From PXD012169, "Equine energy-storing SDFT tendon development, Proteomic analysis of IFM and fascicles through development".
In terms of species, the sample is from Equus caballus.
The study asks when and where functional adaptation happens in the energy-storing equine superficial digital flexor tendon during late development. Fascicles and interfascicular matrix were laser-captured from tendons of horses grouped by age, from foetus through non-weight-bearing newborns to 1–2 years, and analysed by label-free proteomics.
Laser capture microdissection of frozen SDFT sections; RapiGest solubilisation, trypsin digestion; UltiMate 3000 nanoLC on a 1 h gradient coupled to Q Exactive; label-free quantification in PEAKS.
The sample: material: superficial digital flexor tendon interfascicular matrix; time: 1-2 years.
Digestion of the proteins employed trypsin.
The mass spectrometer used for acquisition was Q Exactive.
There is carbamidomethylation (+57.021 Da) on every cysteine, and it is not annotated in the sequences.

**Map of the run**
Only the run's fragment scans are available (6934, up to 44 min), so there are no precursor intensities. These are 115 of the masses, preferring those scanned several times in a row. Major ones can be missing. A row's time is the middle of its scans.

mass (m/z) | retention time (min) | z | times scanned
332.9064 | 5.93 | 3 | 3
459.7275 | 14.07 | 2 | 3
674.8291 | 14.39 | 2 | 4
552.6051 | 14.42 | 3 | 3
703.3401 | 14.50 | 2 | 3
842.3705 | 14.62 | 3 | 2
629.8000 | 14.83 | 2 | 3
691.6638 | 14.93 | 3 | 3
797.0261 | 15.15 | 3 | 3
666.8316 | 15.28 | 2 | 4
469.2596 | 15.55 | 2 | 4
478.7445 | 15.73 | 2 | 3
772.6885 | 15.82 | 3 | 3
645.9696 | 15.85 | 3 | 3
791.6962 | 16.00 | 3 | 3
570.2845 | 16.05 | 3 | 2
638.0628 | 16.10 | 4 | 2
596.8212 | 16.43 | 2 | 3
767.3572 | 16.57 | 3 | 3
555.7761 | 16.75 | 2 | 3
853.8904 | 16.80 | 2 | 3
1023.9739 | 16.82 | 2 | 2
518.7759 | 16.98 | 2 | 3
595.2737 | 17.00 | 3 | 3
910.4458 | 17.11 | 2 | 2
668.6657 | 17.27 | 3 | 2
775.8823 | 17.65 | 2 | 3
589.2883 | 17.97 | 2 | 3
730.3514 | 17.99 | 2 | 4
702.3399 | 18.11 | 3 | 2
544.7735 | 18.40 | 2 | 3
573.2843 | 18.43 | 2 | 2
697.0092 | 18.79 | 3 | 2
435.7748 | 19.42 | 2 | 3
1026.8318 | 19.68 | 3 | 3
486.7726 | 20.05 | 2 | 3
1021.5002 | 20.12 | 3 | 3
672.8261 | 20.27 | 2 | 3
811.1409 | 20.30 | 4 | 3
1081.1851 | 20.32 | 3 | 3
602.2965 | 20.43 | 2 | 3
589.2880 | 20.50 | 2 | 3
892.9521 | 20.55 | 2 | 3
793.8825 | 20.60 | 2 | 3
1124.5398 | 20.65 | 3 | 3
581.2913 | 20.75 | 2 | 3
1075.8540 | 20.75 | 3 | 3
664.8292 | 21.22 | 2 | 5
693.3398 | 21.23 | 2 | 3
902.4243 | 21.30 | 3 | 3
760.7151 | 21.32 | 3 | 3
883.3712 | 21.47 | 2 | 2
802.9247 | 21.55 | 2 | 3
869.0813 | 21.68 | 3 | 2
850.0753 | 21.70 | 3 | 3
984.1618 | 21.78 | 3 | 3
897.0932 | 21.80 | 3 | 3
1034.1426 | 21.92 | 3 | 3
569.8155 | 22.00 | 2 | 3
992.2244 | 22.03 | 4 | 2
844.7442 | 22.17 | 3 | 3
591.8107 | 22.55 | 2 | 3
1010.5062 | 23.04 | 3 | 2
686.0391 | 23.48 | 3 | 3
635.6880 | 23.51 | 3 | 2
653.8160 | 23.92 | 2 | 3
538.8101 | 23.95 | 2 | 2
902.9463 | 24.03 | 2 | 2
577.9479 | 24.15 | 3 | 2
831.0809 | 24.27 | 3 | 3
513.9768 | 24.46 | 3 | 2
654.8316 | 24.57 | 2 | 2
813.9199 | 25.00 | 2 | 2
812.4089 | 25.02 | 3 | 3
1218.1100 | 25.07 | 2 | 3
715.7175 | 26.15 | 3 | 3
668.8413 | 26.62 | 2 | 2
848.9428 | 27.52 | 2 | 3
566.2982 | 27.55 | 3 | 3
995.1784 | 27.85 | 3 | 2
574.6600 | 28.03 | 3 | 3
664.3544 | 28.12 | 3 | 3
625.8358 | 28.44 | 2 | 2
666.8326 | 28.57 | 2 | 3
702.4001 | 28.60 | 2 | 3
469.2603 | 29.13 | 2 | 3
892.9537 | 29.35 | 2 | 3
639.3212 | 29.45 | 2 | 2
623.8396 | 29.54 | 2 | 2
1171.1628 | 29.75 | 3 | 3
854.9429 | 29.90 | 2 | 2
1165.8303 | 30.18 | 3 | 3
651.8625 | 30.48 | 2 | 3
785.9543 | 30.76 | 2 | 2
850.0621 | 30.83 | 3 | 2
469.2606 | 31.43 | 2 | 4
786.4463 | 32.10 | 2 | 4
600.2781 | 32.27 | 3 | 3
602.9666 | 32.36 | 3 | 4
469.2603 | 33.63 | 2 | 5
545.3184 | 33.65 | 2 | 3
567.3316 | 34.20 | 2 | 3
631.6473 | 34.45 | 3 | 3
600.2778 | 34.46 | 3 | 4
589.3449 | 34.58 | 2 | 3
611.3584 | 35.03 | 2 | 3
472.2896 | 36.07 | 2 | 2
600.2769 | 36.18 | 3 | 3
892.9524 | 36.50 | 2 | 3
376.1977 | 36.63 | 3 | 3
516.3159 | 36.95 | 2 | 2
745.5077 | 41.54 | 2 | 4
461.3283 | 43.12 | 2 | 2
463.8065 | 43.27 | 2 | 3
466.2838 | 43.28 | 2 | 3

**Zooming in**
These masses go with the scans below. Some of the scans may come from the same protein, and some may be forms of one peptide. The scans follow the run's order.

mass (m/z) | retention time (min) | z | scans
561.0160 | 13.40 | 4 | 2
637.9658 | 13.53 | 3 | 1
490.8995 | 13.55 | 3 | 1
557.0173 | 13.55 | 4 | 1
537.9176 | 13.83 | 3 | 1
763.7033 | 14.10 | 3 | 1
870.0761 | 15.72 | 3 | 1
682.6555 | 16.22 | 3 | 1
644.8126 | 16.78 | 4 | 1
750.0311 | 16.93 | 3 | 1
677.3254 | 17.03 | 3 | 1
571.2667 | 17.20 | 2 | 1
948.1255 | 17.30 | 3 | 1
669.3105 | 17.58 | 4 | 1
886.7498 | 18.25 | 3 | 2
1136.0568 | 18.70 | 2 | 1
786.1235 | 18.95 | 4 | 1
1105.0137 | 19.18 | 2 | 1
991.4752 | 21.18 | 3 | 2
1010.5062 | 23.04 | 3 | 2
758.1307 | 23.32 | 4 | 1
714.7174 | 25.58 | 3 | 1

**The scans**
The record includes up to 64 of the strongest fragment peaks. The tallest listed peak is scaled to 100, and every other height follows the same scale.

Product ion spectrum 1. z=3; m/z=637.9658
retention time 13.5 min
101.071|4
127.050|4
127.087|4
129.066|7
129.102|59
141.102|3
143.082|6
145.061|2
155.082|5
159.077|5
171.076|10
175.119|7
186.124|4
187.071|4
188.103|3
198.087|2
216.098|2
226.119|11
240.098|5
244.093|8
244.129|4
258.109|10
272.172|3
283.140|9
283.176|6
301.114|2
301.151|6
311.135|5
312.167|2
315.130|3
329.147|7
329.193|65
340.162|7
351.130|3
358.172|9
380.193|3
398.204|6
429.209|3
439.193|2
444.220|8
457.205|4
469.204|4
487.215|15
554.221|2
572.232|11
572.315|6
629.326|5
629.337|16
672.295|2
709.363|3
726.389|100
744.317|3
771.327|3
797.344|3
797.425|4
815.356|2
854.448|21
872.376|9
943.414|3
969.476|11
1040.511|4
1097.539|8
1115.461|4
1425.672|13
Candidates: {"GDKGEP(ox)GSAGADGAPGKDGPR": "leaning, 70%"}
Peak annotations: {"int. AG-CO": 101.07, "int. PG-CO": 127.09, "int. AG": 129.07, "a2": 145.06, "int. PG": 155.08, "int. SA": 159.08, "b4-NH3(2+)": 171.08, "y1": 175.12, "int. KG": 186.12, "int. GE": 187.07, "int. GSA-H2O": 198.09, "int. GSA": 216.10, "int. GAP": 226.12, "int. P(ox)GS-H2O": 240.10, "int. GAD": 244.09, "int. DK": 244.13, "int. P(ox)GS": 258.11, "y2": 272.17, "b3-H2O": 283.14, "int. PGK": 283.18, "int. GADG": 301.11, "b3": 301.15, "y3-NH3": 312.17, "int. AGAD": 315.13, "b7(2+)": 329.15, "y3": 329.19, "b4-H2O": 340.16, "b4": 358.17, "int. PGKD": 398.20, "y4": 444.22, "int. P(ox)GSAGA": 457.21, "b5-H2O": 469.20, "b5": 487.22, "y5": 572.32, "y6": 629.34, "y7-NH3": 709.36, "y7": 726.39, "b8": 744.32, "b9-H2O": 797.34, "y8": 797.43, "b9": 815.36, "y9": 854.45, "b10": 872.38, "b11": 943.41, "y10": 969.48, "y11": 1040.51, "y12": 1097.54, "b13": 1115.46, "y16": 1425.67}

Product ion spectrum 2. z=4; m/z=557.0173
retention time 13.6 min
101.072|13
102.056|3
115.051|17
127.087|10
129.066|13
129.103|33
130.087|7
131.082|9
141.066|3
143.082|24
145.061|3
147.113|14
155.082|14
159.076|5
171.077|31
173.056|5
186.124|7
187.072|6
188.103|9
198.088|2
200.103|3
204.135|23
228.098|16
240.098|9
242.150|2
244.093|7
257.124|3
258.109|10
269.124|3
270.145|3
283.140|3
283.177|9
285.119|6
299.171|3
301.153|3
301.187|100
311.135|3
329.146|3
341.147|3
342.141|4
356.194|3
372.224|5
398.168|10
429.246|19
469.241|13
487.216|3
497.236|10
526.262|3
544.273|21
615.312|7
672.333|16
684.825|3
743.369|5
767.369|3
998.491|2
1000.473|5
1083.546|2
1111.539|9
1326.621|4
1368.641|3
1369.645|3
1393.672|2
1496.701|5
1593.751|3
Candidates: {"GGP(ox)GGP(ox)GVKGDKGEP(ox)GSAGADGAPGK": "leaning, 70%"}
Peak annotations: {"int. AG-CO": 101.07, "imm E": 102.06, "b2": 115.05, "int. PG-CO": 127.09, "int. AG": 129.07, "y1-H2O": 129.10, "y1-NH3": 130.09, "int. SA-CO": 131.08, "int. SA-H2O": 141.07, "int. GP(ox)-CO": 143.08, "int. GS": 145.06, "y1": 147.11, "int. PG": 155.08, "int. SA": 159.08, "int. GP(ox)": 171.08, "int. GD": 173.06, "y2-H2O": 186.12, "int. GE": 187.07, "a3": 200.10, "y2": 204.14, "b3": 228.10, "int. P(ox)GS-H2O": 240.10, "int. GAD": 244.09, "a4": 257.12, "int. P(ox)GS": 258.11, "int. P(ox)GV": 270.15, "int. GAPG": 283.14, "y3-H2O": 283.18, "b4": 285.12, "int. KGD": 301.15, "y3": 301.19, "int. P(ox)GSA": 329.15, "int. P(ox)GGP(ox)": 341.15, "b5": 342.14, "y4": 372.22, "int. P(ox)GGP(ox)G": 398.17, "y5": 429.25, "int. P(ox)GGP(ox)GV": 497.24, "y6-H2O": 526.26, "y6": 544.27, "y7": 615.31, "y8": 672.33, "y9": 743.37, "y12": 1000.47}

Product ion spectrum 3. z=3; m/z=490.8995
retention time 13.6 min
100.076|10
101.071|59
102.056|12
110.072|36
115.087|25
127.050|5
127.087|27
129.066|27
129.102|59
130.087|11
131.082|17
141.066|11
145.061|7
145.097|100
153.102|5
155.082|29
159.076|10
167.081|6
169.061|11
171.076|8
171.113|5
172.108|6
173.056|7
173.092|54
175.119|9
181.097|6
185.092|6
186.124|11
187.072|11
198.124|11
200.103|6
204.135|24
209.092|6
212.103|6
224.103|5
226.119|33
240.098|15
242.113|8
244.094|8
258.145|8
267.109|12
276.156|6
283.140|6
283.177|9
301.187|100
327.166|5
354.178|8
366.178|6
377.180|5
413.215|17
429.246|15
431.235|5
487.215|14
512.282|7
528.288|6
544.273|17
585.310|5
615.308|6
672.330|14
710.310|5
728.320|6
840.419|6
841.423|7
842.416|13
Candidates: {"GDKGEPGSAGADGAPGK": "confident, 99%"}
Peak annotations: {"imm E": 102.06, "y1-H2O": 129.10, "y1-NH3": 130.09, "a2": 145.06, "b4-NH3(2+)": 171.08, "b2": 173.06, "y2-H2O": 186.12, "int. AGA": 200.10, "y2": 204.14, "int. PGS-H2O": 224.10, "int. GAP": 226.12, "int. PGS": 242.11, "int. GAD": 244.09, "b3-H2O": 283.14, "y3-H2O": 283.18, "y3": 301.19, "y5": 429.25, "b5": 487.22, "y6": 544.27, "y7": 615.31, "y8": 672.33, "b8-H2O": 710.31, "b8": 728.32}

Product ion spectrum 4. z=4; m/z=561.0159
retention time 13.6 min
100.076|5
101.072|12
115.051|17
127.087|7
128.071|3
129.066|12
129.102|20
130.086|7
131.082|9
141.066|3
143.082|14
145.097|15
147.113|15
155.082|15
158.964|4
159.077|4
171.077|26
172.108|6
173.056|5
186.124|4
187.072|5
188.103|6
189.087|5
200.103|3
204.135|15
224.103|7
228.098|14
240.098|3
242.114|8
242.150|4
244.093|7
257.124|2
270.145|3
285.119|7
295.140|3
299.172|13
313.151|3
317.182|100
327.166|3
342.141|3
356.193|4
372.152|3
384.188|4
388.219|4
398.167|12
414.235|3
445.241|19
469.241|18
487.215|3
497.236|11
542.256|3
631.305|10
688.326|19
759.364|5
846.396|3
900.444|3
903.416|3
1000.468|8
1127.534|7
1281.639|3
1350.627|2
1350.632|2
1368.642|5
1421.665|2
Candidates: {"GGP(ox)GGP(ox)GVKGDKGEP(ox)GSAGADGAP(ox)GK": "leaning, 70%"}
Peak annotations: {"int. AG-CO": 101.07, "b2": 115.05, "int. AG": 129.07, "y1-H2O": 129.10, "y1-NH3": 130.09, "int. SA-CO": 131.08, "int. SA-H2O": 141.07, "int. GP(ox)-CO": 143.08, "y1": 147.11, "int. SA": 159.08, "int. GP(ox)": 171.08, "int. GD": 173.06, "y2-H2O": 186.12, "int. GE": 187.07, "a3": 200.10, "y2": 204.14, "b3": 228.10, "int. GAP(ox)": 242.11, "int. GAD": 244.09, "a4": 257.12, "int. P(ox)GV": 270.15, "b4": 285.12, "y3-H2O": 299.17, "y3": 317.18, "int. GP(ox)GV": 327.17, "b5": 342.14, "y4": 388.22, "int. P(ox)GGP(ox)G": 398.17, "y5": 445.24, "int. P(ox)GGP(ox)GV": 497.24, "y6-H2O": 542.26, "y7": 631.31, "y8": 688.33, "y9": 759.36, "y10": 846.40, "y11": 903.42}

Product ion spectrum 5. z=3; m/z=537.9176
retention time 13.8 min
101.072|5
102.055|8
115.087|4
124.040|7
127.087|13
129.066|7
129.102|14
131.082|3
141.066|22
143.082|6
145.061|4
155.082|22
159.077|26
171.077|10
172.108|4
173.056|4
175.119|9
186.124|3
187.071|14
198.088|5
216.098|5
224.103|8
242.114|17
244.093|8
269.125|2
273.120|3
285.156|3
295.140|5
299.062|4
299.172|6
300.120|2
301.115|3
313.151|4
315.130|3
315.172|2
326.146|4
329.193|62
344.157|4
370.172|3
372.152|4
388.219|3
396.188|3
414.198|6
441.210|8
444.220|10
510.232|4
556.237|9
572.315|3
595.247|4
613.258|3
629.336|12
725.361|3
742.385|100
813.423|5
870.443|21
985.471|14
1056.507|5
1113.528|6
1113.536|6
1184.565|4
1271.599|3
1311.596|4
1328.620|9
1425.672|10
Candidates: {"GEPGSAGADGAP(ox)GKDGPR": "fairly confident, 90%"}
Peak annotations: {"int. AG-CO": 101.07, "imm E": 102.06, "int. PG-CO": 127.09, "int. AG": 129.07, "int. P(ox)G-CO": 143.08, "int. GS": 145.06, "int. PG": 155.08, "a2": 159.08, "int. P(ox)G": 171.08, "int. DG": 173.06, "y1": 175.12, "int. GK": 186.12, "b2": 187.07, "int. GSA-H2O": 198.09, "int. GSA": 216.10, "int. PGS-H2O": 224.10, "int. PGS": 242.11, "int. GAD": 244.09, "int. GSAG": 273.12, "int. P(ox)GK": 299.17, "int. GADG": 301.12, "int. PGSA": 313.15, "int. AGAD": 315.13, "y6(2+)": 315.17, "y3": 329.19, "int. PGSAG": 370.17, "int. P(ox)GKD": 414.20, "int. PGSAGA": 441.21, "y4": 444.22, "b7": 556.24, "y5": 572.32, "y6": 629.34, "y7-NH3": 725.36, "y7": 742.39, "y8": 813.42, "y9": 870.44, "y10": 985.47, "y11": 1056.51, "y12": 1113.53, "y13": 1184.57, "y14": 1271.60, "y15-NH3": 1311.60, "y15": 1328.62, "y16": 1425.67}

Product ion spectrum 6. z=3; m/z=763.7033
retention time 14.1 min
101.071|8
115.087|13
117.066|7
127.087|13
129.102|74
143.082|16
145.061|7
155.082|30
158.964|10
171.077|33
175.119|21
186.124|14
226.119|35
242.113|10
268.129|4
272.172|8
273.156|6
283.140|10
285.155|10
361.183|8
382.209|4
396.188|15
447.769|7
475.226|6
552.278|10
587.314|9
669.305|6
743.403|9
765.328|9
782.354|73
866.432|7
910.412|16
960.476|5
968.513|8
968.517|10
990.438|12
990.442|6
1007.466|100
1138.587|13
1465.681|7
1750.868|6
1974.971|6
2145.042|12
Candidates: unknown

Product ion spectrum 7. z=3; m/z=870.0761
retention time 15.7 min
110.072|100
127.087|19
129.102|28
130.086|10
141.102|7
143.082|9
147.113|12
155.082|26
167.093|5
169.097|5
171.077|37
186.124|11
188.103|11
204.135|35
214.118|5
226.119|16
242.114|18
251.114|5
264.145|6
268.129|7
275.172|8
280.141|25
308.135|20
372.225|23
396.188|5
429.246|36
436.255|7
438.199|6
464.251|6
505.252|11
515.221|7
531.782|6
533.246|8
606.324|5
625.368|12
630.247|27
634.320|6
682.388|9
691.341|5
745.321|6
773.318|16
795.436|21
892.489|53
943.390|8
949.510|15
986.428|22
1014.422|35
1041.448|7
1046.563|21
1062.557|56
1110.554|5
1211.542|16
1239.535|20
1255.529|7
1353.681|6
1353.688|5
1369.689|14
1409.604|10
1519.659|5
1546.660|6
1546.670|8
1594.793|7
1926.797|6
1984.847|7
Candidates: {"GDRGENGSP(ox)GAPGAP(ox)GHP(ox)GPP(ox)GPVGPAGK": "tentative, 60%", "GDRGENGSP(ox)GAP(ox)GAPGHP(ox)GPP(ox)GPVGPAGK": "doubtful, 15%"}
Peak annotations (top candidate): {"imm H": 110.07, "int. PG-CO": 127.09, "y1-H2O": 129.10, "y1-NH3": 130.09, "int. AP-CO": 141.10, "int. P(ox)G-CO": 143.08, "y1": 147.11, "int. PG": 155.08, "int. AP": 169.10, "int. P(ox)G": 171.08, "y2-H2O": 186.12, "y2": 204.14, "int. GAP": 226.12, "int. P(ox)GA": 242.11, "int. HP(ox)": 251.11, "int. P(ox)GP": 268.13, "y3": 275.17, "int. P(ox)GH": 308.14, "y4": 372.23, "int. P(ox)GAPG": 396.19, "y5": 429.25, "int. P(ox)GPP(ox)G": 438.20, "int. PP(ox)GPV": 464.25, "b5": 515.22, "y12(2+)": 531.78, "int. PGAP(ox)GH": 533.25, "y7": 625.37, "y8": 682.39, "a8": 745.32, "b8": 773.32, "y9": 795.44, "y10": 892.49, "b10": 943.39, "y11": 949.51, "a11": 986.43, "b11": 1014.42, "y12": 1062.56, "a14": 1211.54, "b14": 1239.54, "y15": 1369.69, "b16": 1409.60, "b17": 1546.66, "y18": 1594.79}

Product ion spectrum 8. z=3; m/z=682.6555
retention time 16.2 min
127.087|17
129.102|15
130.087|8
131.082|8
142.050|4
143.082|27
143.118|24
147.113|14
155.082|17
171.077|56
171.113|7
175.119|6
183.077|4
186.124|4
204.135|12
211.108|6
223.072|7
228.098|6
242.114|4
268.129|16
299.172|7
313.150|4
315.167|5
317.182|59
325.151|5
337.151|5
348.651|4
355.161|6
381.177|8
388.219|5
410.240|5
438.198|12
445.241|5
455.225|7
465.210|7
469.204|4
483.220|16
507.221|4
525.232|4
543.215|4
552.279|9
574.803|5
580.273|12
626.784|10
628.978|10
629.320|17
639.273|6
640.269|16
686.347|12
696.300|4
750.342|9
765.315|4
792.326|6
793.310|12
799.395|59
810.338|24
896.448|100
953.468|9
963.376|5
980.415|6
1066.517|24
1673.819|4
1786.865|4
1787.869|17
Candidates: {"GLP(ox)GPP(ox)GSNGNP(ox)GPP(ox)GPSGAP(ox)GK": "leaning, 65%"}
Peak annotations: {"int. GP-CO": 127.09, "y1-H2O": 129.10, "y1-NH3": 130.09, "int. P(ox)G-CO": 143.08, "a2": 143.12, "y1": 147.11, "int. GP": 155.08, "int. P(ox)G": 171.08, "b2": 171.11, "y2-H2O": 186.12, "y2": 204.14, "int. PP(ox)": 211.11, "int. NP(ox)": 228.10, "int. GPS": 242.11, "int. P(ox)GP": 268.13, "y3-H2O": 299.17, "int. PSGA": 313.15, "y7(2+)": 315.17, "y3": 317.18, "int. GPP(ox)G": 325.15, "int. PP(ox)GS": 355.16, "int. P(ox)GPP(ox)": 381.18, "y4": 388.22, "int. P(ox)GPP(ox)G": 438.20, "y5": 445.24, "int. PP(ox)GSN": 469.20, "int. P(ox)GPSGA": 483.22, "int. P(ox)GPP(ox)GS": 525.23, "int. P(ox)GSNGN": 543.22, "y7": 629.32, "y8": 686.35, "y9": 799.40, "y10": 896.45, "y11": 953.47, "y12": 1066.52}

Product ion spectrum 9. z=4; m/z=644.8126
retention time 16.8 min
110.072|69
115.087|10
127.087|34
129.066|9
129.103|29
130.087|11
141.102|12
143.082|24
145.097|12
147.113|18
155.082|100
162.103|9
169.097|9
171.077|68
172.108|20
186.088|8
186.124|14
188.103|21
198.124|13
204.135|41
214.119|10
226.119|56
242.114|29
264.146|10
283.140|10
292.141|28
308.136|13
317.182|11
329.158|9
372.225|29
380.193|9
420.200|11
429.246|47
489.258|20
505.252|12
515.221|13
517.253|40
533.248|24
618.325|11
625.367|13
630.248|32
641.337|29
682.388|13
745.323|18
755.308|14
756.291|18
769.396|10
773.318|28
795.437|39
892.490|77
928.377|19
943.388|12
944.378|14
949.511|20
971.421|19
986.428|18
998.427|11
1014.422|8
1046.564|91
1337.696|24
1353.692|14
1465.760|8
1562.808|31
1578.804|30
Candidates: {"GDRGENGSP(ox)GAPGAPGHPGPP(ox)GPVGPAGK": "leaning, 65%"}
Peak annotations: {"imm H": 110.07, "int. PG-CO": 127.09, "int. GA": 129.07, "y1-H2O": 129.10, "y1-NH3": 130.09, "int. AP-CO": 141.10, "int. P(ox)G-CO": 143.08, "y1": 147.11, "int. PG": 155.08, "int. AP": 169.10, "int. P(ox)G": 171.08, "y2-H2O": 186.12, "y2": 204.14, "int. GAP": 226.12, "int. P(ox)GA": 242.11, "int. GAPG": 283.14, "int. PGH": 292.14, "b3": 329.16, "y4": 372.23, "int. PGAPG": 380.19, "y5": 429.25, "y17(3+)": 489.26, "b5": 515.22, "int. PGAPGH": 517.25, "y7": 625.37, "y8": 682.39, "a8": 745.32, "b8-H2O": 755.31, "b8-NH3": 756.29, "b8": 773.32, "y9": 795.44, "y10": 892.49, "b10": 943.39, "y11": 949.51, "a11": 986.43, "b11": 1014.42, "y12": 1046.56, "y15": 1337.70, "y17": 1465.76, "y18": 1562.81}

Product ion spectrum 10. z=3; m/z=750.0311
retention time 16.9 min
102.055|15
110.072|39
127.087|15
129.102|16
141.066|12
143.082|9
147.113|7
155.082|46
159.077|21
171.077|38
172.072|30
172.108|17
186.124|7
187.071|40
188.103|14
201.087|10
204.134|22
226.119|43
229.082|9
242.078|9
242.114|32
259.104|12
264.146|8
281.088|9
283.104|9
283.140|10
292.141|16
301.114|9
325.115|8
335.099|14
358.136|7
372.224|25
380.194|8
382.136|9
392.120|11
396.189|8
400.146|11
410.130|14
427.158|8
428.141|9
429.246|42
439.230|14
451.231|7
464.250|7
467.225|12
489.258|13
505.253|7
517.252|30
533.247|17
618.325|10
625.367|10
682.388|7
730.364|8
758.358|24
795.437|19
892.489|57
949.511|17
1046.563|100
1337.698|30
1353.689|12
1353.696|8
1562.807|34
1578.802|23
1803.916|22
Candidates: {"GENGSPGAP(ox)GAPGHPGPP(ox)GPVGPAGK": "doubtful, 25%", "GENGSP(ox)GAPGAPGHPGPP(ox)GPVGPAGK": "doubtful, 25%", "GENGSPGAPGAP(ox)GHPGPP(ox)GPVGPAGK": "doubtful, 20%"}
Peak annotations (top candidate): {"imm E": 102.06, "imm H": 110.07, "int. PG-CO": 127.09, "y1-H2O": 129.10, "int. P(ox)G-CO": 143.08, "y1": 147.11, "int. PG": 155.08, "a2": 159.08, "int. P(ox)G": 171.08, "int. NG": 172.07, "y2-H2O": 186.12, "b2": 187.07, "y2": 204.13, "int. PGA": 226.12, "int. GSP": 242.11, "int. NGS": 259.10, "b3-H2O": 283.10, "int. GAPG": 283.14, "int. PGH": 292.14, "b3": 301.11, "b4": 358.14, "y4": 372.22, "int. PGAP(ox)G": 396.19, "b5-H2O": 427.16, "b5-NH3": 428.14, "y5": 429.25, "int. PP(ox)GPV": 464.25, "int. PGAP(ox)GA": 467.23, "int. P(ox)GAPGH": 533.25, "y7": 625.37, "y8": 682.39, "y9": 795.44, "y10": 892.49, "y11": 949.51, "y12": 1046.56, "y15": 1337.70, "y18": 1578.80, "y21": 1803.92}

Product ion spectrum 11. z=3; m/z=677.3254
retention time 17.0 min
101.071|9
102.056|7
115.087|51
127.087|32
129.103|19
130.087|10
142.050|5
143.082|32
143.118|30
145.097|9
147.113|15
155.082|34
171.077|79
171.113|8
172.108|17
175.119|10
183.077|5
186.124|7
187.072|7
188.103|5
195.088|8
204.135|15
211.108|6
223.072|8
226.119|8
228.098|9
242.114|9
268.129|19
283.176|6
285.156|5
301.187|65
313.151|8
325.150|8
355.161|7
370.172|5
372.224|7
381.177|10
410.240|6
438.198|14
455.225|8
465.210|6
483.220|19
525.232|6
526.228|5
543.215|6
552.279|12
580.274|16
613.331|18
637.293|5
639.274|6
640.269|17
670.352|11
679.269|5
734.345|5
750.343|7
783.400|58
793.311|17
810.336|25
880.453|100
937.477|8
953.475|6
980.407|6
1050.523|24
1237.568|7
Candidates: {"GLP(ox)GPP(ox)GSNGNP(ox)GPP(ox)GPSGAPGK": "tentative, 55%"}
Peak annotations: {"y1-H2O": 129.10, "y1-NH3": 130.09, "a2": 143.12, "y1": 147.11, "b2": 171.11, "y2-H2O": 186.12, "y2": 204.14, "int. GAP": 226.12, "int. GPS": 242.11, "int. P(ox)GP": 268.13, "y3-H2O": 283.18, "y3": 301.19, "int. PSGA": 313.15, "int. GPP(ox)G": 325.15, "int. PP(ox)GS": 355.16, "y4": 372.22, "int. P(ox)GPP(ox)": 381.18, "int. P(ox)GPP(ox)G": 438.20, "int. P(ox)GPSGA": 483.22, "int. P(ox)GPP(ox)GS": 525.23, "int. PP(ox)GSNG": 526.23, "int. P(ox)GSNGN": 543.22, "y7": 613.33, "y8": 670.35, "y9": 783.40, "y10": 880.45, "y11": 937.48, "y12": 1050.52}

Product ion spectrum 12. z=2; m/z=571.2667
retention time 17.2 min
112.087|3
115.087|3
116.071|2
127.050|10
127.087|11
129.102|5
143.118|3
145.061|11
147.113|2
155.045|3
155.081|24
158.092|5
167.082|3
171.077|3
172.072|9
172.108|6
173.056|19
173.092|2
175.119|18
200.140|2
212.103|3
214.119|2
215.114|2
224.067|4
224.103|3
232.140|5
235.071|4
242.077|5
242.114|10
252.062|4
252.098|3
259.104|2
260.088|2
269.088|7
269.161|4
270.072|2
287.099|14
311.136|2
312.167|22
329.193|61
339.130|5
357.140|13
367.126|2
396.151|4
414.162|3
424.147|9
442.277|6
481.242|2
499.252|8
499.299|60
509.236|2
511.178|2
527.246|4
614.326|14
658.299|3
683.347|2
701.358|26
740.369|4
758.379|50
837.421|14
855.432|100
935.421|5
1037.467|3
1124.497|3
Candidates: {"DGNPGSDGLPGR": "confident, 99%"}
Peak annotations: {"imm R-NH3": 112.09, "int. PG-CO": 127.09, "a2": 145.06, "b2-H2O": 155.05, "int. PG": 155.08, "y1-NH3": 158.09, "int. GN": 172.07, "b2": 173.06, "y1": 175.12, "int. NP": 212.10, "y2-NH3": 215.11, "int. PGS-H2O": 224.10, "y2": 232.14, "int. GSD-H2O": 242.08, "int. PGS": 242.11, "a3": 259.10, "int. GSD": 260.09, "b3-H2O": 269.09, "b3-NH3": 270.07, "b3": 287.10, "y3-NH3": 312.17, "y3": 329.19, "int. PGSD": 357.14, "b4-NH3": 367.13, "int. PGSDG": 414.16, "b5-NH3": 424.15, "y4": 442.28, "y5": 499.30, "b6-NH3": 511.18, "int. PGSDGL": 527.25, "y6": 614.33, "y7-H2O": 683.35, "y7": 701.36, "y8-H2O": 740.37, "y8": 758.38, "y9-H2O": 837.42, "y9": 855.43}

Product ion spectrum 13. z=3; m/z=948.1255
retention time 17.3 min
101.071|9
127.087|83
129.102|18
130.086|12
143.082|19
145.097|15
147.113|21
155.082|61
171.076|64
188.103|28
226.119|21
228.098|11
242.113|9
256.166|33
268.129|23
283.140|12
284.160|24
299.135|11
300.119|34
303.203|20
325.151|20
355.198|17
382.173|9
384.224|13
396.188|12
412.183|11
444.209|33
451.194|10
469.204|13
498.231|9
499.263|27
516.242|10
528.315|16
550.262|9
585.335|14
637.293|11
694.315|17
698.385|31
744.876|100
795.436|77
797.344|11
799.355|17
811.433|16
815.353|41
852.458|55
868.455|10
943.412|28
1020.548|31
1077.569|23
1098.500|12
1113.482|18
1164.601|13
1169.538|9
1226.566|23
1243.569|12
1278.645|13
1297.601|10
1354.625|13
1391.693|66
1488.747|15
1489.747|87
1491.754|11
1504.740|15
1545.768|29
Candidates: unidentified

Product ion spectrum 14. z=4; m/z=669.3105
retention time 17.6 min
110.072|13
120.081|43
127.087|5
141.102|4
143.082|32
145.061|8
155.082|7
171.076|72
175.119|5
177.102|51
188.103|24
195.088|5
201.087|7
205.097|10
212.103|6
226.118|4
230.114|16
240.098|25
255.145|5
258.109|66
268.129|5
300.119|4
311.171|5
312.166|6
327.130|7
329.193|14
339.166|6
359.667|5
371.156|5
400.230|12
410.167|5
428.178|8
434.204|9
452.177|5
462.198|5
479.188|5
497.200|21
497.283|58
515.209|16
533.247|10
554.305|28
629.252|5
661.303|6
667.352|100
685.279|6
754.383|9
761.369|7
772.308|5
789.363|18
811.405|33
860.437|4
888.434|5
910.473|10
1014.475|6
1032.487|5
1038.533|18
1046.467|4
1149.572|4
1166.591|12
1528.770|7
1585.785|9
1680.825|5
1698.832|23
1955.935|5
Candidates: {"GFP(ox)GSP(ox)GSP(ox)GSP(ox)GPAGHQGAVGSP(ox)GPAGPR": "leaning, 70%"}
Peak annotations: {"imm H": 110.07, "imm F": 120.08, "int. GP-CO": 127.09, "int. P(ox)G-CO": 143.08, "int. GS": 145.06, "int. GP": 155.08, "int. P(ox)G": 171.08, "y1": 175.12, "a2": 177.10, "int. GH": 195.09, "int. SP(ox)": 201.09, "b2": 205.10, "int. GPA": 226.12, "int. P(ox)GS-H2O": 240.10, "y2-NH3": 255.15, "int. P(ox)GS": 258.11, "int. P(ox)GP": 268.13, "y3-NH3": 312.17, "y3": 329.19, "int. P(ox)GPA": 339.17, "int. P(ox)GSP(ox)": 371.16, "y4": 400.23, "int. P(ox)GSP(ox)G": 428.18, "a5": 434.20, "b5": 462.20, "y5": 497.28, "int. P(ox)GSP(ox)GS": 515.21, "int. P(ox)GPAGH": 533.25, "y6": 554.31, "y7": 667.35, "y8": 754.38, "y9": 811.41, "y10": 910.47, "y12": 1038.53, "y13-NH3": 1149.57, "y13": 1166.59, "y17": 1528.77, "y18": 1585.79, "y19-H2O": 1680.83, "y19": 1698.83, "y22": 1955.94}

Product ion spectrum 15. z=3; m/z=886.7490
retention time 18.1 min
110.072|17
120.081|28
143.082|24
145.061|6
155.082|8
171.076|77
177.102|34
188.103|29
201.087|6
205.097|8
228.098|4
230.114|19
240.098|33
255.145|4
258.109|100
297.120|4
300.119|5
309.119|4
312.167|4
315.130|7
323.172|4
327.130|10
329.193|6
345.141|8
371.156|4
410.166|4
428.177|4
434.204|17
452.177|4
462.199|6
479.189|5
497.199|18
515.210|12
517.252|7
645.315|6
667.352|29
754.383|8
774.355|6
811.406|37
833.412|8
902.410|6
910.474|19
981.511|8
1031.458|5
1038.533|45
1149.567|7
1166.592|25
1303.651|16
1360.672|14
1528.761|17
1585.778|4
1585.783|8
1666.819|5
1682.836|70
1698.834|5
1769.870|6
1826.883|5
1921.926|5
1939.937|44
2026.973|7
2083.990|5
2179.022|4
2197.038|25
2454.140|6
Candidates: {"GFP(ox)GSP(ox)GSP(ox)GSPGPAGHQGAVGSP(ox)GPAGPR": "tentative, 60%"}
Peak annotations: {"imm H": 110.07, "imm F": 120.08, "int. P(ox)G-CO": 143.08, "int. GS": 145.06, "int. PG": 155.08, "int. P(ox)G": 171.08, "a2": 177.10, "int. SP(ox)": 201.09, "b2": 205.10, "int. P(ox)GS-H2O": 240.10, "y2-NH3": 255.15, "int. P(ox)GS": 258.11, "y3-NH3": 312.17, "int. GSP(ox)G": 315.13, "int. PGPA": 323.17, "y3": 329.19, "int. SP(ox)GS": 345.14, "int. P(ox)GSP(ox)": 371.16, "int. P(ox)GSP(ox)G": 428.18, "a5": 434.20, "b5": 462.20, "int. P(ox)GSP(ox)GS": 515.21, "int. PGPAGH": 517.25, "y7": 667.35, "y8": 754.38, "y9": 811.41, "y19-NH3(2+)": 833.41, "y10": 910.47, "y11": 981.51, "y12": 1038.53, "y13-NH3": 1149.57, "y13": 1166.59, "y14": 1303.65, "y15": 1360.67, "y17": 1528.76, "y18": 1585.78, "y19": 1682.84, "y20": 1769.87, "y21": 1826.88, "y22-H2O": 1921.93, "y22": 1939.94, "y23": 2026.97, "y24": 2083.99, "y25-H2O": 2179.02, "y25": 2197.04, "y28": 2454.14}

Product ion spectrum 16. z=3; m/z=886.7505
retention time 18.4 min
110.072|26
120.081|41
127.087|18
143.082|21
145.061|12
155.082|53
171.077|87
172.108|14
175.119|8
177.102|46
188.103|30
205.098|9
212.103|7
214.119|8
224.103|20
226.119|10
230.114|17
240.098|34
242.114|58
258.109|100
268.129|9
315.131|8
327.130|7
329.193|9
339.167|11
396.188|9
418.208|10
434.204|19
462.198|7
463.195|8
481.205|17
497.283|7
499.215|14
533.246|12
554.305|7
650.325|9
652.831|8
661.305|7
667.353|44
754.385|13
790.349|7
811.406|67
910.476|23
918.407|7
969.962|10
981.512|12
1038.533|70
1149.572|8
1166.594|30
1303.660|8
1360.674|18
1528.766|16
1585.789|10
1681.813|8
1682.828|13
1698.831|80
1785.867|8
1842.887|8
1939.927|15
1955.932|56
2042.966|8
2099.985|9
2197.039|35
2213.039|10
Candidates: {"GFP(ox)GSPGSP(ox)GSP(ox)GPAGHQGAVGSP(ox)GPAGPR": "tentative, 55%", "GFP(ox)GSP(ox)GSPGSP(ox)GPAGHQGAVGSP(ox)GPAGPR": "doubtful, 15%"}
Peak annotations (top candidate): {"imm H": 110.07, "imm F": 120.08, "int. PG-CO": 127.09, "int. P(ox)G-CO": 143.08, "int. GS": 145.06, "int. PG": 155.08, "int. P(ox)G": 171.08, "y1": 175.12, "a2": 177.10, "b2": 205.10, "int. GSP-H2O": 224.10, "int. GPA": 226.12, "int. P(ox)GS-H2O": 240.10, "int. GSP": 242.11, "int. P(ox)GS": 258.11, "int. P(ox)GP": 268.13, "int. GSP(ox)G": 315.13, "y3": 329.19, "int. P(ox)GPA": 339.17, "int. P(ox)GPAG": 396.19, "a5": 434.20, "b5": 462.20, "y5": 497.28, "int. P(ox)GSPGS": 499.22, "int. P(ox)GPAGH": 533.25, "y6": 554.31, "y7-NH3": 650.33, "y7": 667.35, "y8": 754.39, "y9": 811.41, "y10": 910.48, "y22-NH3(2+)": 969.96, "y11": 981.51, "y12": 1038.53, "y13-NH3": 1149.57, "y13": 1166.59, "y14": 1303.66, "y15": 1360.67, "y17": 1528.77, "y18": 1585.79, "y19-NH3": 1681.81, "y19-NH3 13C": 1682.83, "y19": 1698.83, "y20": 1785.87, "y21": 1842.89, "y22": 1955.93, "y23": 2042.97, "y24": 2099.99, "y25": 2197.04}

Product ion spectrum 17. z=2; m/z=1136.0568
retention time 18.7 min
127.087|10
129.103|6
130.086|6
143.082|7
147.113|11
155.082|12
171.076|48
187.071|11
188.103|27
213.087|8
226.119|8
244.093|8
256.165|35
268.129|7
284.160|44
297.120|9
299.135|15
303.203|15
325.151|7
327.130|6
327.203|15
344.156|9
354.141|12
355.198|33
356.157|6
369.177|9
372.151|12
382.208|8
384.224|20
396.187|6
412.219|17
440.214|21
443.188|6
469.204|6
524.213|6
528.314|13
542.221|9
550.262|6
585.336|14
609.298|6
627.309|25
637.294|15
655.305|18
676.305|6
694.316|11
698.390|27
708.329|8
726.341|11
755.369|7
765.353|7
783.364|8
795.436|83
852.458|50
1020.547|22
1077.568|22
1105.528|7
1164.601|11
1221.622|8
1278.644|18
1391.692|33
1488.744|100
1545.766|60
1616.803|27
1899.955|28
Candidates: {"GEGGAP(ox)GIAGPP(ox)GGSGPAGPP(ox)GPQGVK": "leaning, 65%"}
Peak annotations: {"int. GP-CO": 127.09, "y1-H2O": 129.10, "y1-NH3": 130.09, "int. P(ox)G-CO": 143.08, "y1": 147.11, "int. GP": 155.08, "int. P(ox)G": 171.08, "b2": 187.07, "int. PQ": 226.12, "b3": 244.09, "int. GPP(ox)": 268.13, "int. P(ox)GI": 284.16, "int. GGAP(ox)": 299.14, "y3": 303.20, "int. GPP(ox)G": 325.15, "a5": 344.16, "b5-H2O": 354.14, "int. AP(ox)GI": 355.20, "b5": 372.15, "int. PQGV": 382.21, "int. P(ox)GPQ": 396.19, "int. P(ox)GIAG": 412.22, "int. PP(ox)GGSG": 469.20, "b7-H2O": 524.21, "y5": 528.31, "b7": 542.22, "int. PP(ox)GPQG": 550.26, "y6": 585.34, "a8": 627.31, "b8-H2O": 637.29, "b8": 655.31, "y7": 698.39, "b9-H2O": 708.33, "b9": 726.34, "a10": 755.37, "b10-H2O": 765.35, "b10": 783.36, "y8": 795.44, "y9": 852.46, "y11": 1020.55, "y12": 1077.57, "y13": 1164.60, "y14": 1221.62, "y15": 1278.64, "y16": 1391.69, "y17": 1488.74, "y18": 1545.77, "y19": 1616.80, "y22": 1899.96}

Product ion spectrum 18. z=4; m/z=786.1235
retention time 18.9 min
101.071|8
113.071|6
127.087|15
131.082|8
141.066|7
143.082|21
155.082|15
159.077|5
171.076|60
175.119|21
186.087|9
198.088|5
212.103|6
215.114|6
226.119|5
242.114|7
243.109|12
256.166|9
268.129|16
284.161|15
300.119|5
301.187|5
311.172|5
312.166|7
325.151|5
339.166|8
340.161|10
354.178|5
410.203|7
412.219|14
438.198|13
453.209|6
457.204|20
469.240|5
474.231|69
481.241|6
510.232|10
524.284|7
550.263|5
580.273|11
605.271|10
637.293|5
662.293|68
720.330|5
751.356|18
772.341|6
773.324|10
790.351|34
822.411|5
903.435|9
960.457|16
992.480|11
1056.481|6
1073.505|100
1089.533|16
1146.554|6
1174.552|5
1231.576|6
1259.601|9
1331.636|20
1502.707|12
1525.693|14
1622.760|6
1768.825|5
Candidates: {"GGAGPP(ox)GPEGGKGPAGAP(ox)GPP(ox)GAAGTP(ox)GLQGMP(ox)GER": "leaning, 70%"}
Peak annotations: {"imm Q": 101.07, "int. GP-CO": 127.09, "int. GT-CO": 131.08, "int. GT-H2O": 141.07, "int. AA": 143.08, "int. GP": 155.08, "int. GT": 159.08, "int. P(ox)G": 171.08, "y1": 175.12, "b3": 186.09, "a4": 215.11, "int. AGP": 226.12, "int. GAP(ox)": 242.11, "b4": 243.11, "int. GPP(ox)": 268.13, "int. P(ox)GL": 284.16, "int. P(ox)GE": 300.12, "a5": 312.17, "int. GPP(ox)G": 325.15, "int. AGPP(ox)": 339.17, "b5": 340.16, "int. PAGAP(ox)": 410.20, "int. P(ox)GLQ": 412.22, "int. P(ox)GPP(ox)G": 438.20, "b6": 453.21, "y4-NH3": 457.20, "int. PEGGK": 469.24, "y4": 474.23, "b7": 510.23, "y5": 605.27, "y6": 662.29, "b19(2+)": 751.36, "y7-H2O": 772.34, "y7-NH3": 773.32, "y7": 790.35, "y8": 903.44, "y9": 960.46, "y10-NH3": 1056.48, "y10": 1073.51, "y25(2+)": 1146.55, "y11": 1174.55, "y12": 1231.58, "b17": 1331.64, "y17-H2O": 1622.76, "b22": 1768.83}

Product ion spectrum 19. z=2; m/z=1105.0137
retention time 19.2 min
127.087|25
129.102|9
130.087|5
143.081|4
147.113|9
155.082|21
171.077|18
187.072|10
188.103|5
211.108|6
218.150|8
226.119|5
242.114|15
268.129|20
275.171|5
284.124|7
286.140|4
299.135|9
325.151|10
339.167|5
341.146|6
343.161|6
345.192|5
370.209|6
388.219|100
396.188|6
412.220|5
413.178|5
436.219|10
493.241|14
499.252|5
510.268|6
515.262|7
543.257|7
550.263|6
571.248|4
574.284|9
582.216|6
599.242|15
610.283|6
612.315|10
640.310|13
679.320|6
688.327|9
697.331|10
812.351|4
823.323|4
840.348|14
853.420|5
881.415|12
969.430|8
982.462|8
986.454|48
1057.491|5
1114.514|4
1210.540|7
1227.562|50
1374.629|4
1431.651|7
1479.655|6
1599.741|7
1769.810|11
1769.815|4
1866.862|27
Candidates: {"GEVGPP(ox)GPAGFP(ox)GAP(ox)GQNGEP(ox)GAK": "leaning, 70%"}
Peak annotations: {"int. GP-CO": 127.09, "y1-H2O": 129.10, "y1-NH3": 130.09, "int. P(ox)G-CO": 143.08, "y1": 147.11, "int. GP": 155.08, "int. P(ox)G": 171.08, "b2": 187.07, "int. PP(ox)": 211.11, "y2": 218.15, "int. GPA": 226.12, "int. P(ox)GA": 242.11, "b3-H2O": 268.13, "y3": 275.17, "b3": 286.14, "int. P(ox)GQ": 299.14, "b4-H2O": 325.15, "int. P(ox)GPA": 339.17, "b4": 343.16, "y4-H2O": 370.21, "y4": 388.22, "int. P(ox)GPAG": 396.19, "int. P(ox)GQN": 413.18, "int. PP(ox)GPA": 436.22, "int. PP(ox)GPAG": 493.24, "y5-H2O": 499.25, "int. P(ox)GPAGF": 543.26, "y6": 574.28, "int. P(ox)GQNGE": 599.24, "b7": 610.28, "y7": 688.33, "y10-NH3": 969.43, "b11": 982.46, "y10": 986.45, "y11": 1057.49, "y12": 1114.51, "y13-NH3": 1210.54, "y13": 1227.56, "y14": 1374.63, "y15": 1431.65, "y17": 1599.74, "y19": 1769.81, "y20": 1866.86}

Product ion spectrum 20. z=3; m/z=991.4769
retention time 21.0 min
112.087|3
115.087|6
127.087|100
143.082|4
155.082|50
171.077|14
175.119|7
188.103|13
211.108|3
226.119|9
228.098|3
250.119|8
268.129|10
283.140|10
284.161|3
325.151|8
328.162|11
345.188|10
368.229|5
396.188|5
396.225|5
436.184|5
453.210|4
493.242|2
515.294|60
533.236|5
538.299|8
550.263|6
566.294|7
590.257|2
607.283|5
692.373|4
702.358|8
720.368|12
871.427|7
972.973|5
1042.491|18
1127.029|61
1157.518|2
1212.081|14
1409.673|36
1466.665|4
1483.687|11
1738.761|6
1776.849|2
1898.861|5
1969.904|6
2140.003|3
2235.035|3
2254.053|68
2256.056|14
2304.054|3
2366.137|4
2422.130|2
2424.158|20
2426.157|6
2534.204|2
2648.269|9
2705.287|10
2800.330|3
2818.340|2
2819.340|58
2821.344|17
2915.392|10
Candidates: {"GPP(ox)GPQGLP(ox)GLAGTAGEP(ox)GRDGNPGSDGLP(ox)GR": "leaning, 75%"}
Peak annotations: {"imm R-NH3": 112.09, "a2": 127.09, "int. P(ox)G-CO": 143.08, "b2": 155.08, "int. P(ox)G": 171.08, "y1": 175.12, "int. PP(ox)": 211.11, "int. PQ": 226.12, "b3-H2O": 250.12, "b3": 268.13, "int. GPQ": 283.14, "int. GLP(ox)": 284.16, "b4": 325.15, "y3-NH3": 328.16, "y3": 345.19, "int. P(ox)GPQ": 396.19, "int. PQGL": 396.23, "int. P(ox)GPQG": 453.21, "y10(2+)": 493.24, "y5": 515.29, "b6-NH3": 533.24, "b6": 550.26, "int. P(ox)GPQGL": 566.29, "b7-NH3": 590.26, "b7": 607.28, "a8": 692.37, "b8-H2O": 702.36, "b8": 720.37, "y9": 871.43, "y11": 1042.49, "y24(2+)": 1127.03, "y12": 1157.52, "y26(2+)": 1212.08, "y30(2+)": 1409.67, "y15-NH3": 1466.67, "y15": 1483.69, "y20": 1898.86, "y21": 1969.90, "y23": 2140.00, "y24-H2O": 2235.04, "b25": 2256.06, "y25": 2366.14, "y27-NH3": 2534.20, "y28": 2648.27, "y29": 2705.29, "y30-H2O": 2800.33, "y30": 2818.34, "y31": 2915.39}

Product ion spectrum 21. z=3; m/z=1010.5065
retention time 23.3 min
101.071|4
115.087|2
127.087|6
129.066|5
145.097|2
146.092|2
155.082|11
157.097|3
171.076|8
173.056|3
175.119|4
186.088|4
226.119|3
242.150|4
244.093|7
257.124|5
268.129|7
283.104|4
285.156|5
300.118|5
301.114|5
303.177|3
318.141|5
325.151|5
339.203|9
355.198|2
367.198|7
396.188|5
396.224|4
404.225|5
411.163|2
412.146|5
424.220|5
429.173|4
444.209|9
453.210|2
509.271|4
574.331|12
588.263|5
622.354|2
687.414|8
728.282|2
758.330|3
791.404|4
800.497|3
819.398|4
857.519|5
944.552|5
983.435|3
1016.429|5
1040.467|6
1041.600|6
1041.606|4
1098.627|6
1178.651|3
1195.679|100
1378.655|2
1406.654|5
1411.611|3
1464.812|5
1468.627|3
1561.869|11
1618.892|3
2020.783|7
Candidates: {"GDAGQP(ox)GEKGSP(ox)GP(ox)QGPP(ox)GVPGPSGLIGITGAR": "leaning, 70%"}
Peak annotations: {"imm Q": 101.07, "int. GP-CO": 127.09, "int. AG": 129.07, "int. GP": 155.08, "int. GV": 157.10, "int. P(ox)G": 171.08, "b2": 173.06, "y1": 175.12, "int. GQ": 186.09, "b3": 244.09, "int. AGQ": 257.12, "int. GPP(ox)": 268.13, "b4-H2O": 283.10, "int. P(ox)GE": 300.12, "b4": 301.11, "y3": 303.18, "int. GPP(ox)G": 325.15, "int. PSGL": 355.20, "int. PP(ox)GV": 367.20, "int. P(ox)QGP": 396.19, "y4": 404.23, "b5-H2O": 411.16, "b5-NH3": 412.15, "int. P(ox)GVPG": 424.22, "b5": 429.17, "int. PGPSGL": 509.27, "y6": 574.33, "y7": 687.41, "b8": 728.28, "y8": 800.50, "y9": 857.52, "y10": 944.55, "y11": 1041.61, "y12": 1098.63, "y13-NH3": 1178.65, "y13": 1195.68, "b15": 1411.61, "y16": 1464.81, "b16": 1468.63, "y17": 1561.87, "y18": 1618.89}

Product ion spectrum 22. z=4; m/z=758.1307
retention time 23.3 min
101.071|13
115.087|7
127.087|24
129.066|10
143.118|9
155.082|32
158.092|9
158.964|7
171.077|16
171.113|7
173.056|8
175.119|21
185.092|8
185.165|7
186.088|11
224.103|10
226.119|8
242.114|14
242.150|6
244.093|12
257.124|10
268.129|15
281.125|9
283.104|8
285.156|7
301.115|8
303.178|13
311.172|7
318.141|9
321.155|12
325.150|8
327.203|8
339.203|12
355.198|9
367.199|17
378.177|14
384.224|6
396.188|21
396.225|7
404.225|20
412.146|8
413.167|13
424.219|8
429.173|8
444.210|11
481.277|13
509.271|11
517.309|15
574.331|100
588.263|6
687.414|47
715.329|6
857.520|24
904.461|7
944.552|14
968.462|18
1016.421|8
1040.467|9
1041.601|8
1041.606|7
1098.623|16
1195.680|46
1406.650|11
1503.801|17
Candidates: {"GDAGQP(ox)GEKGSP(ox)GP(ox)QGPP(ox)GVPGPSGLIGITGAR": "doubtful, 15%", "GDAGQP(ox)GEKGSP(ox)GPQGP(ox)P(ox)GVPGPSGLIGITGAR": "doubtful, 15%"}
Peak annotations (top candidate): {"imm Q": 101.07, "int. GP-CO": 127.09, "int. AG": 129.07, "int. GL-CO": 143.12, "int. GP": 155.08, "y1-NH3": 158.09, "int. P(ox)G": 171.08, "int. GL": 171.11, "b2": 173.06, "y1": 175.12, "int. PS": 185.09, "int. GQ": 186.09, "int. QP(ox)": 242.11, "b3": 244.09, "int. AGQ": 257.12, "int. GPP(ox)": 268.13, "b4-H2O": 283.10, "b4": 301.12, "y3": 303.18, "int. GVPG": 311.17, "int. GPP(ox)G": 325.15, "int. PSGL": 355.20, "int. PP(ox)GV": 367.20, "int. P(ox)QGP": 396.19, "y4": 404.23, "b5-NH3": 412.15, "int. P(ox)GVPG": 424.22, "b5": 429.17, "int. PGPSGL": 509.27, "y5": 517.31, "y6": 574.33, "y7": 687.41, "y9": 857.52, "y10": 944.55, "y11": 1041.61, "y12": 1098.62, "y13": 1195.68}

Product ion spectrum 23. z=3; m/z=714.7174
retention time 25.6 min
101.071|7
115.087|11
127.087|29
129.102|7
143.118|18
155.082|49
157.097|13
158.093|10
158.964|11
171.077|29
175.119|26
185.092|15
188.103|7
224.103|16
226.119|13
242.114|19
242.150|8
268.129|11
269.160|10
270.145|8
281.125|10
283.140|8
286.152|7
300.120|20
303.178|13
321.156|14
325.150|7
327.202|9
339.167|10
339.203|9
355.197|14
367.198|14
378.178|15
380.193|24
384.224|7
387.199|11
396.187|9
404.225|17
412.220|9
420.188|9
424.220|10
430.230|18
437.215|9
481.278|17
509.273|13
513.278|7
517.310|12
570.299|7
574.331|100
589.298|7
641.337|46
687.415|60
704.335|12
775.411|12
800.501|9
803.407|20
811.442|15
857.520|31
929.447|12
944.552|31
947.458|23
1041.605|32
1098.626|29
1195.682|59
Candidates: {"GSPGPQGPP(ox)GVPGPSGLIGITGAR": "leaning, 65%"}
Peak annotations: {"imm Q": 101.07, "int. PG-CO": 127.09, "int. GV-CO": 129.10, "int. PG": 155.08, "int. GV": 157.10, "y1-NH3": 158.09, "int. P(ox)G": 171.08, "y1": 175.12, "int. SP": 185.09, "b3-H2O": 224.10, "int. PQ": 226.12, "b3": 242.11, "int. GPP(ox)": 268.13, "int. P(ox)GV": 270.15, "b4-H2O": 281.13, "int. GPQ": 283.14, "y3-NH3": 286.15, "y3": 303.18, "int. GPP(ox)G": 325.15, "int. SPGP": 339.17, "int. PSGL": 355.20, "int. PP(ox)GV": 367.20, "b5-H2O": 378.18, "int. PGPQ": 380.19, "y4-NH3": 387.20, "b5": 396.19, "y4": 404.23, "int. P(ox)GVPG": 424.22, "int. PGPQG": 437.22, "int. PGPSGL": 509.27, "y5": 517.31, "y6": 574.33, "y7": 687.42, "y8": 800.50, "y9": 857.52, "b11-H2O": 929.45, "y10": 944.55, "b11": 947.46, "y11": 1041.61, "y12": 1098.63, "y13": 1195.68}

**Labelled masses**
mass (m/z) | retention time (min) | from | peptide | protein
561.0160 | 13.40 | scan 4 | GGP(ox)GGP(ox)GVKGDKGEP(ox)GSAGADGAP(ox)GK (uncertain) | COL3A1, if the peptide is right
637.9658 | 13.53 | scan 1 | GDKGEP(ox)GSAGADGAPGKDGPR (uncertain) | COL3A1, if the peptide is right
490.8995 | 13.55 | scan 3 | GDKGEPGSAGADGAPGK | COL3A1
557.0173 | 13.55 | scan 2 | GGP(ox)GGP(ox)GVKGDKGEP(ox)GSAGADGAPGK (uncertain) | COL3A1, if the peptide is right
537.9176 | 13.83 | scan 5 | GEPGSAGADGAP(ox)GKDGPR | COL3A1
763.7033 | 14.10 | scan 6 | unknown | -
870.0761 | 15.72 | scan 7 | GDRGENGSP(ox)GAPGAP(ox)GHP(ox)GPP(ox)GPVGPAGK (uncertain) | COL3A1, if the peptide is right
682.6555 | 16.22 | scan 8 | GLP(ox)GPP(ox)GSNGNP(ox)GPP(ox)GPSGAP(ox)GK (uncertain) | COL3A1, if the peptide is right
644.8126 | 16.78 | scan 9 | GDRGENGSP(ox)GAPGAPGHPGPP(ox)GPVGPAGK (uncertain) | COL3A1, if the peptide is right
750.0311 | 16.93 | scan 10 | GENGSPGAP(ox)GAPGHPGPP(ox)GPVGPAGK (only a guess) | COL3A1, if the peptide is right
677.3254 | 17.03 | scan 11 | GLP(ox)GPP(ox)GSNGNP(ox)GPP(ox)GPSGAPGK (uncertain) | COL3A1, if the peptide is right
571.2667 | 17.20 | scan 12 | DGNPGSDGLPGR | COL3A1
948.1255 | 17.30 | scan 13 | unknown | -
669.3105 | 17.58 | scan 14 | GFP(ox)GSP(ox)GSP(ox)GSP(ox)GPAGHQGAVGSP(ox)GPAGPR (uncertain) | COL3A1, if the peptide is right
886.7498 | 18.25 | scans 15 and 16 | GFP(ox)GSP(ox)GSP(ox)GSPGPAGHQGAVGSP(ox)GPAGPR (uncertain) | COL3A1, if the peptide is right
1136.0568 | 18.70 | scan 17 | GEGGAP(ox)GIAGPP(ox)GGSGPAGPP(ox)GPQGVK (uncertain) | COL3A1, if the peptide is right
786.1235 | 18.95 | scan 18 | GGAGPP(ox)GPEGGKGPAGAP(ox)GPP(ox)GAAGTP(ox)GLQGMP(ox)GER (uncertain) | COL3A1, if the peptide is right
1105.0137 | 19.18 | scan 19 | GEVGPP(ox)GPAGFP(ox)GAP(ox)GQNGEP(ox)GAK (uncertain) | COL3A1, if the peptide is right
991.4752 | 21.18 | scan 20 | GPP(ox)GPQGLP(ox)GLAGTAGEP(ox)GRDGNPGSDGLP(ox)GR (uncertain) | COL3A1, if the peptide is right
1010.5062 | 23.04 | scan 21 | GDAGQP(ox)GEKGSP(ox)GP(ox)QGPP(ox)GVPGPSGLIGITGAR (uncertain) | COL3A1, if the peptide is right
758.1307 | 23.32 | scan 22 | GDAGQP(ox)GEKGSP(ox)GP(ox)QGPP(ox)GVPGPSGLIGITGAR (only a guess) | COL3A1, if the peptide is right
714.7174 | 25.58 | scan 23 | GSPGPQGPP(ox)GVPGPSGLIGITGAR (uncertain) | COL3A1, if the peptide is right

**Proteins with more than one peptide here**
- Scans 3, 5 and 12: 3 peptides of Collagen type III alpha 1 chain (COL3A1, A0A9L0T3T3). These scans cover residues 738-758 and 1010-1021 of its 1463 residues. Scans 1, 2, 4, 7, 8, 9, 10, 11, 14, 15, 16, 17, 18, 19, 20, 21, 22 and 23 may belong here too.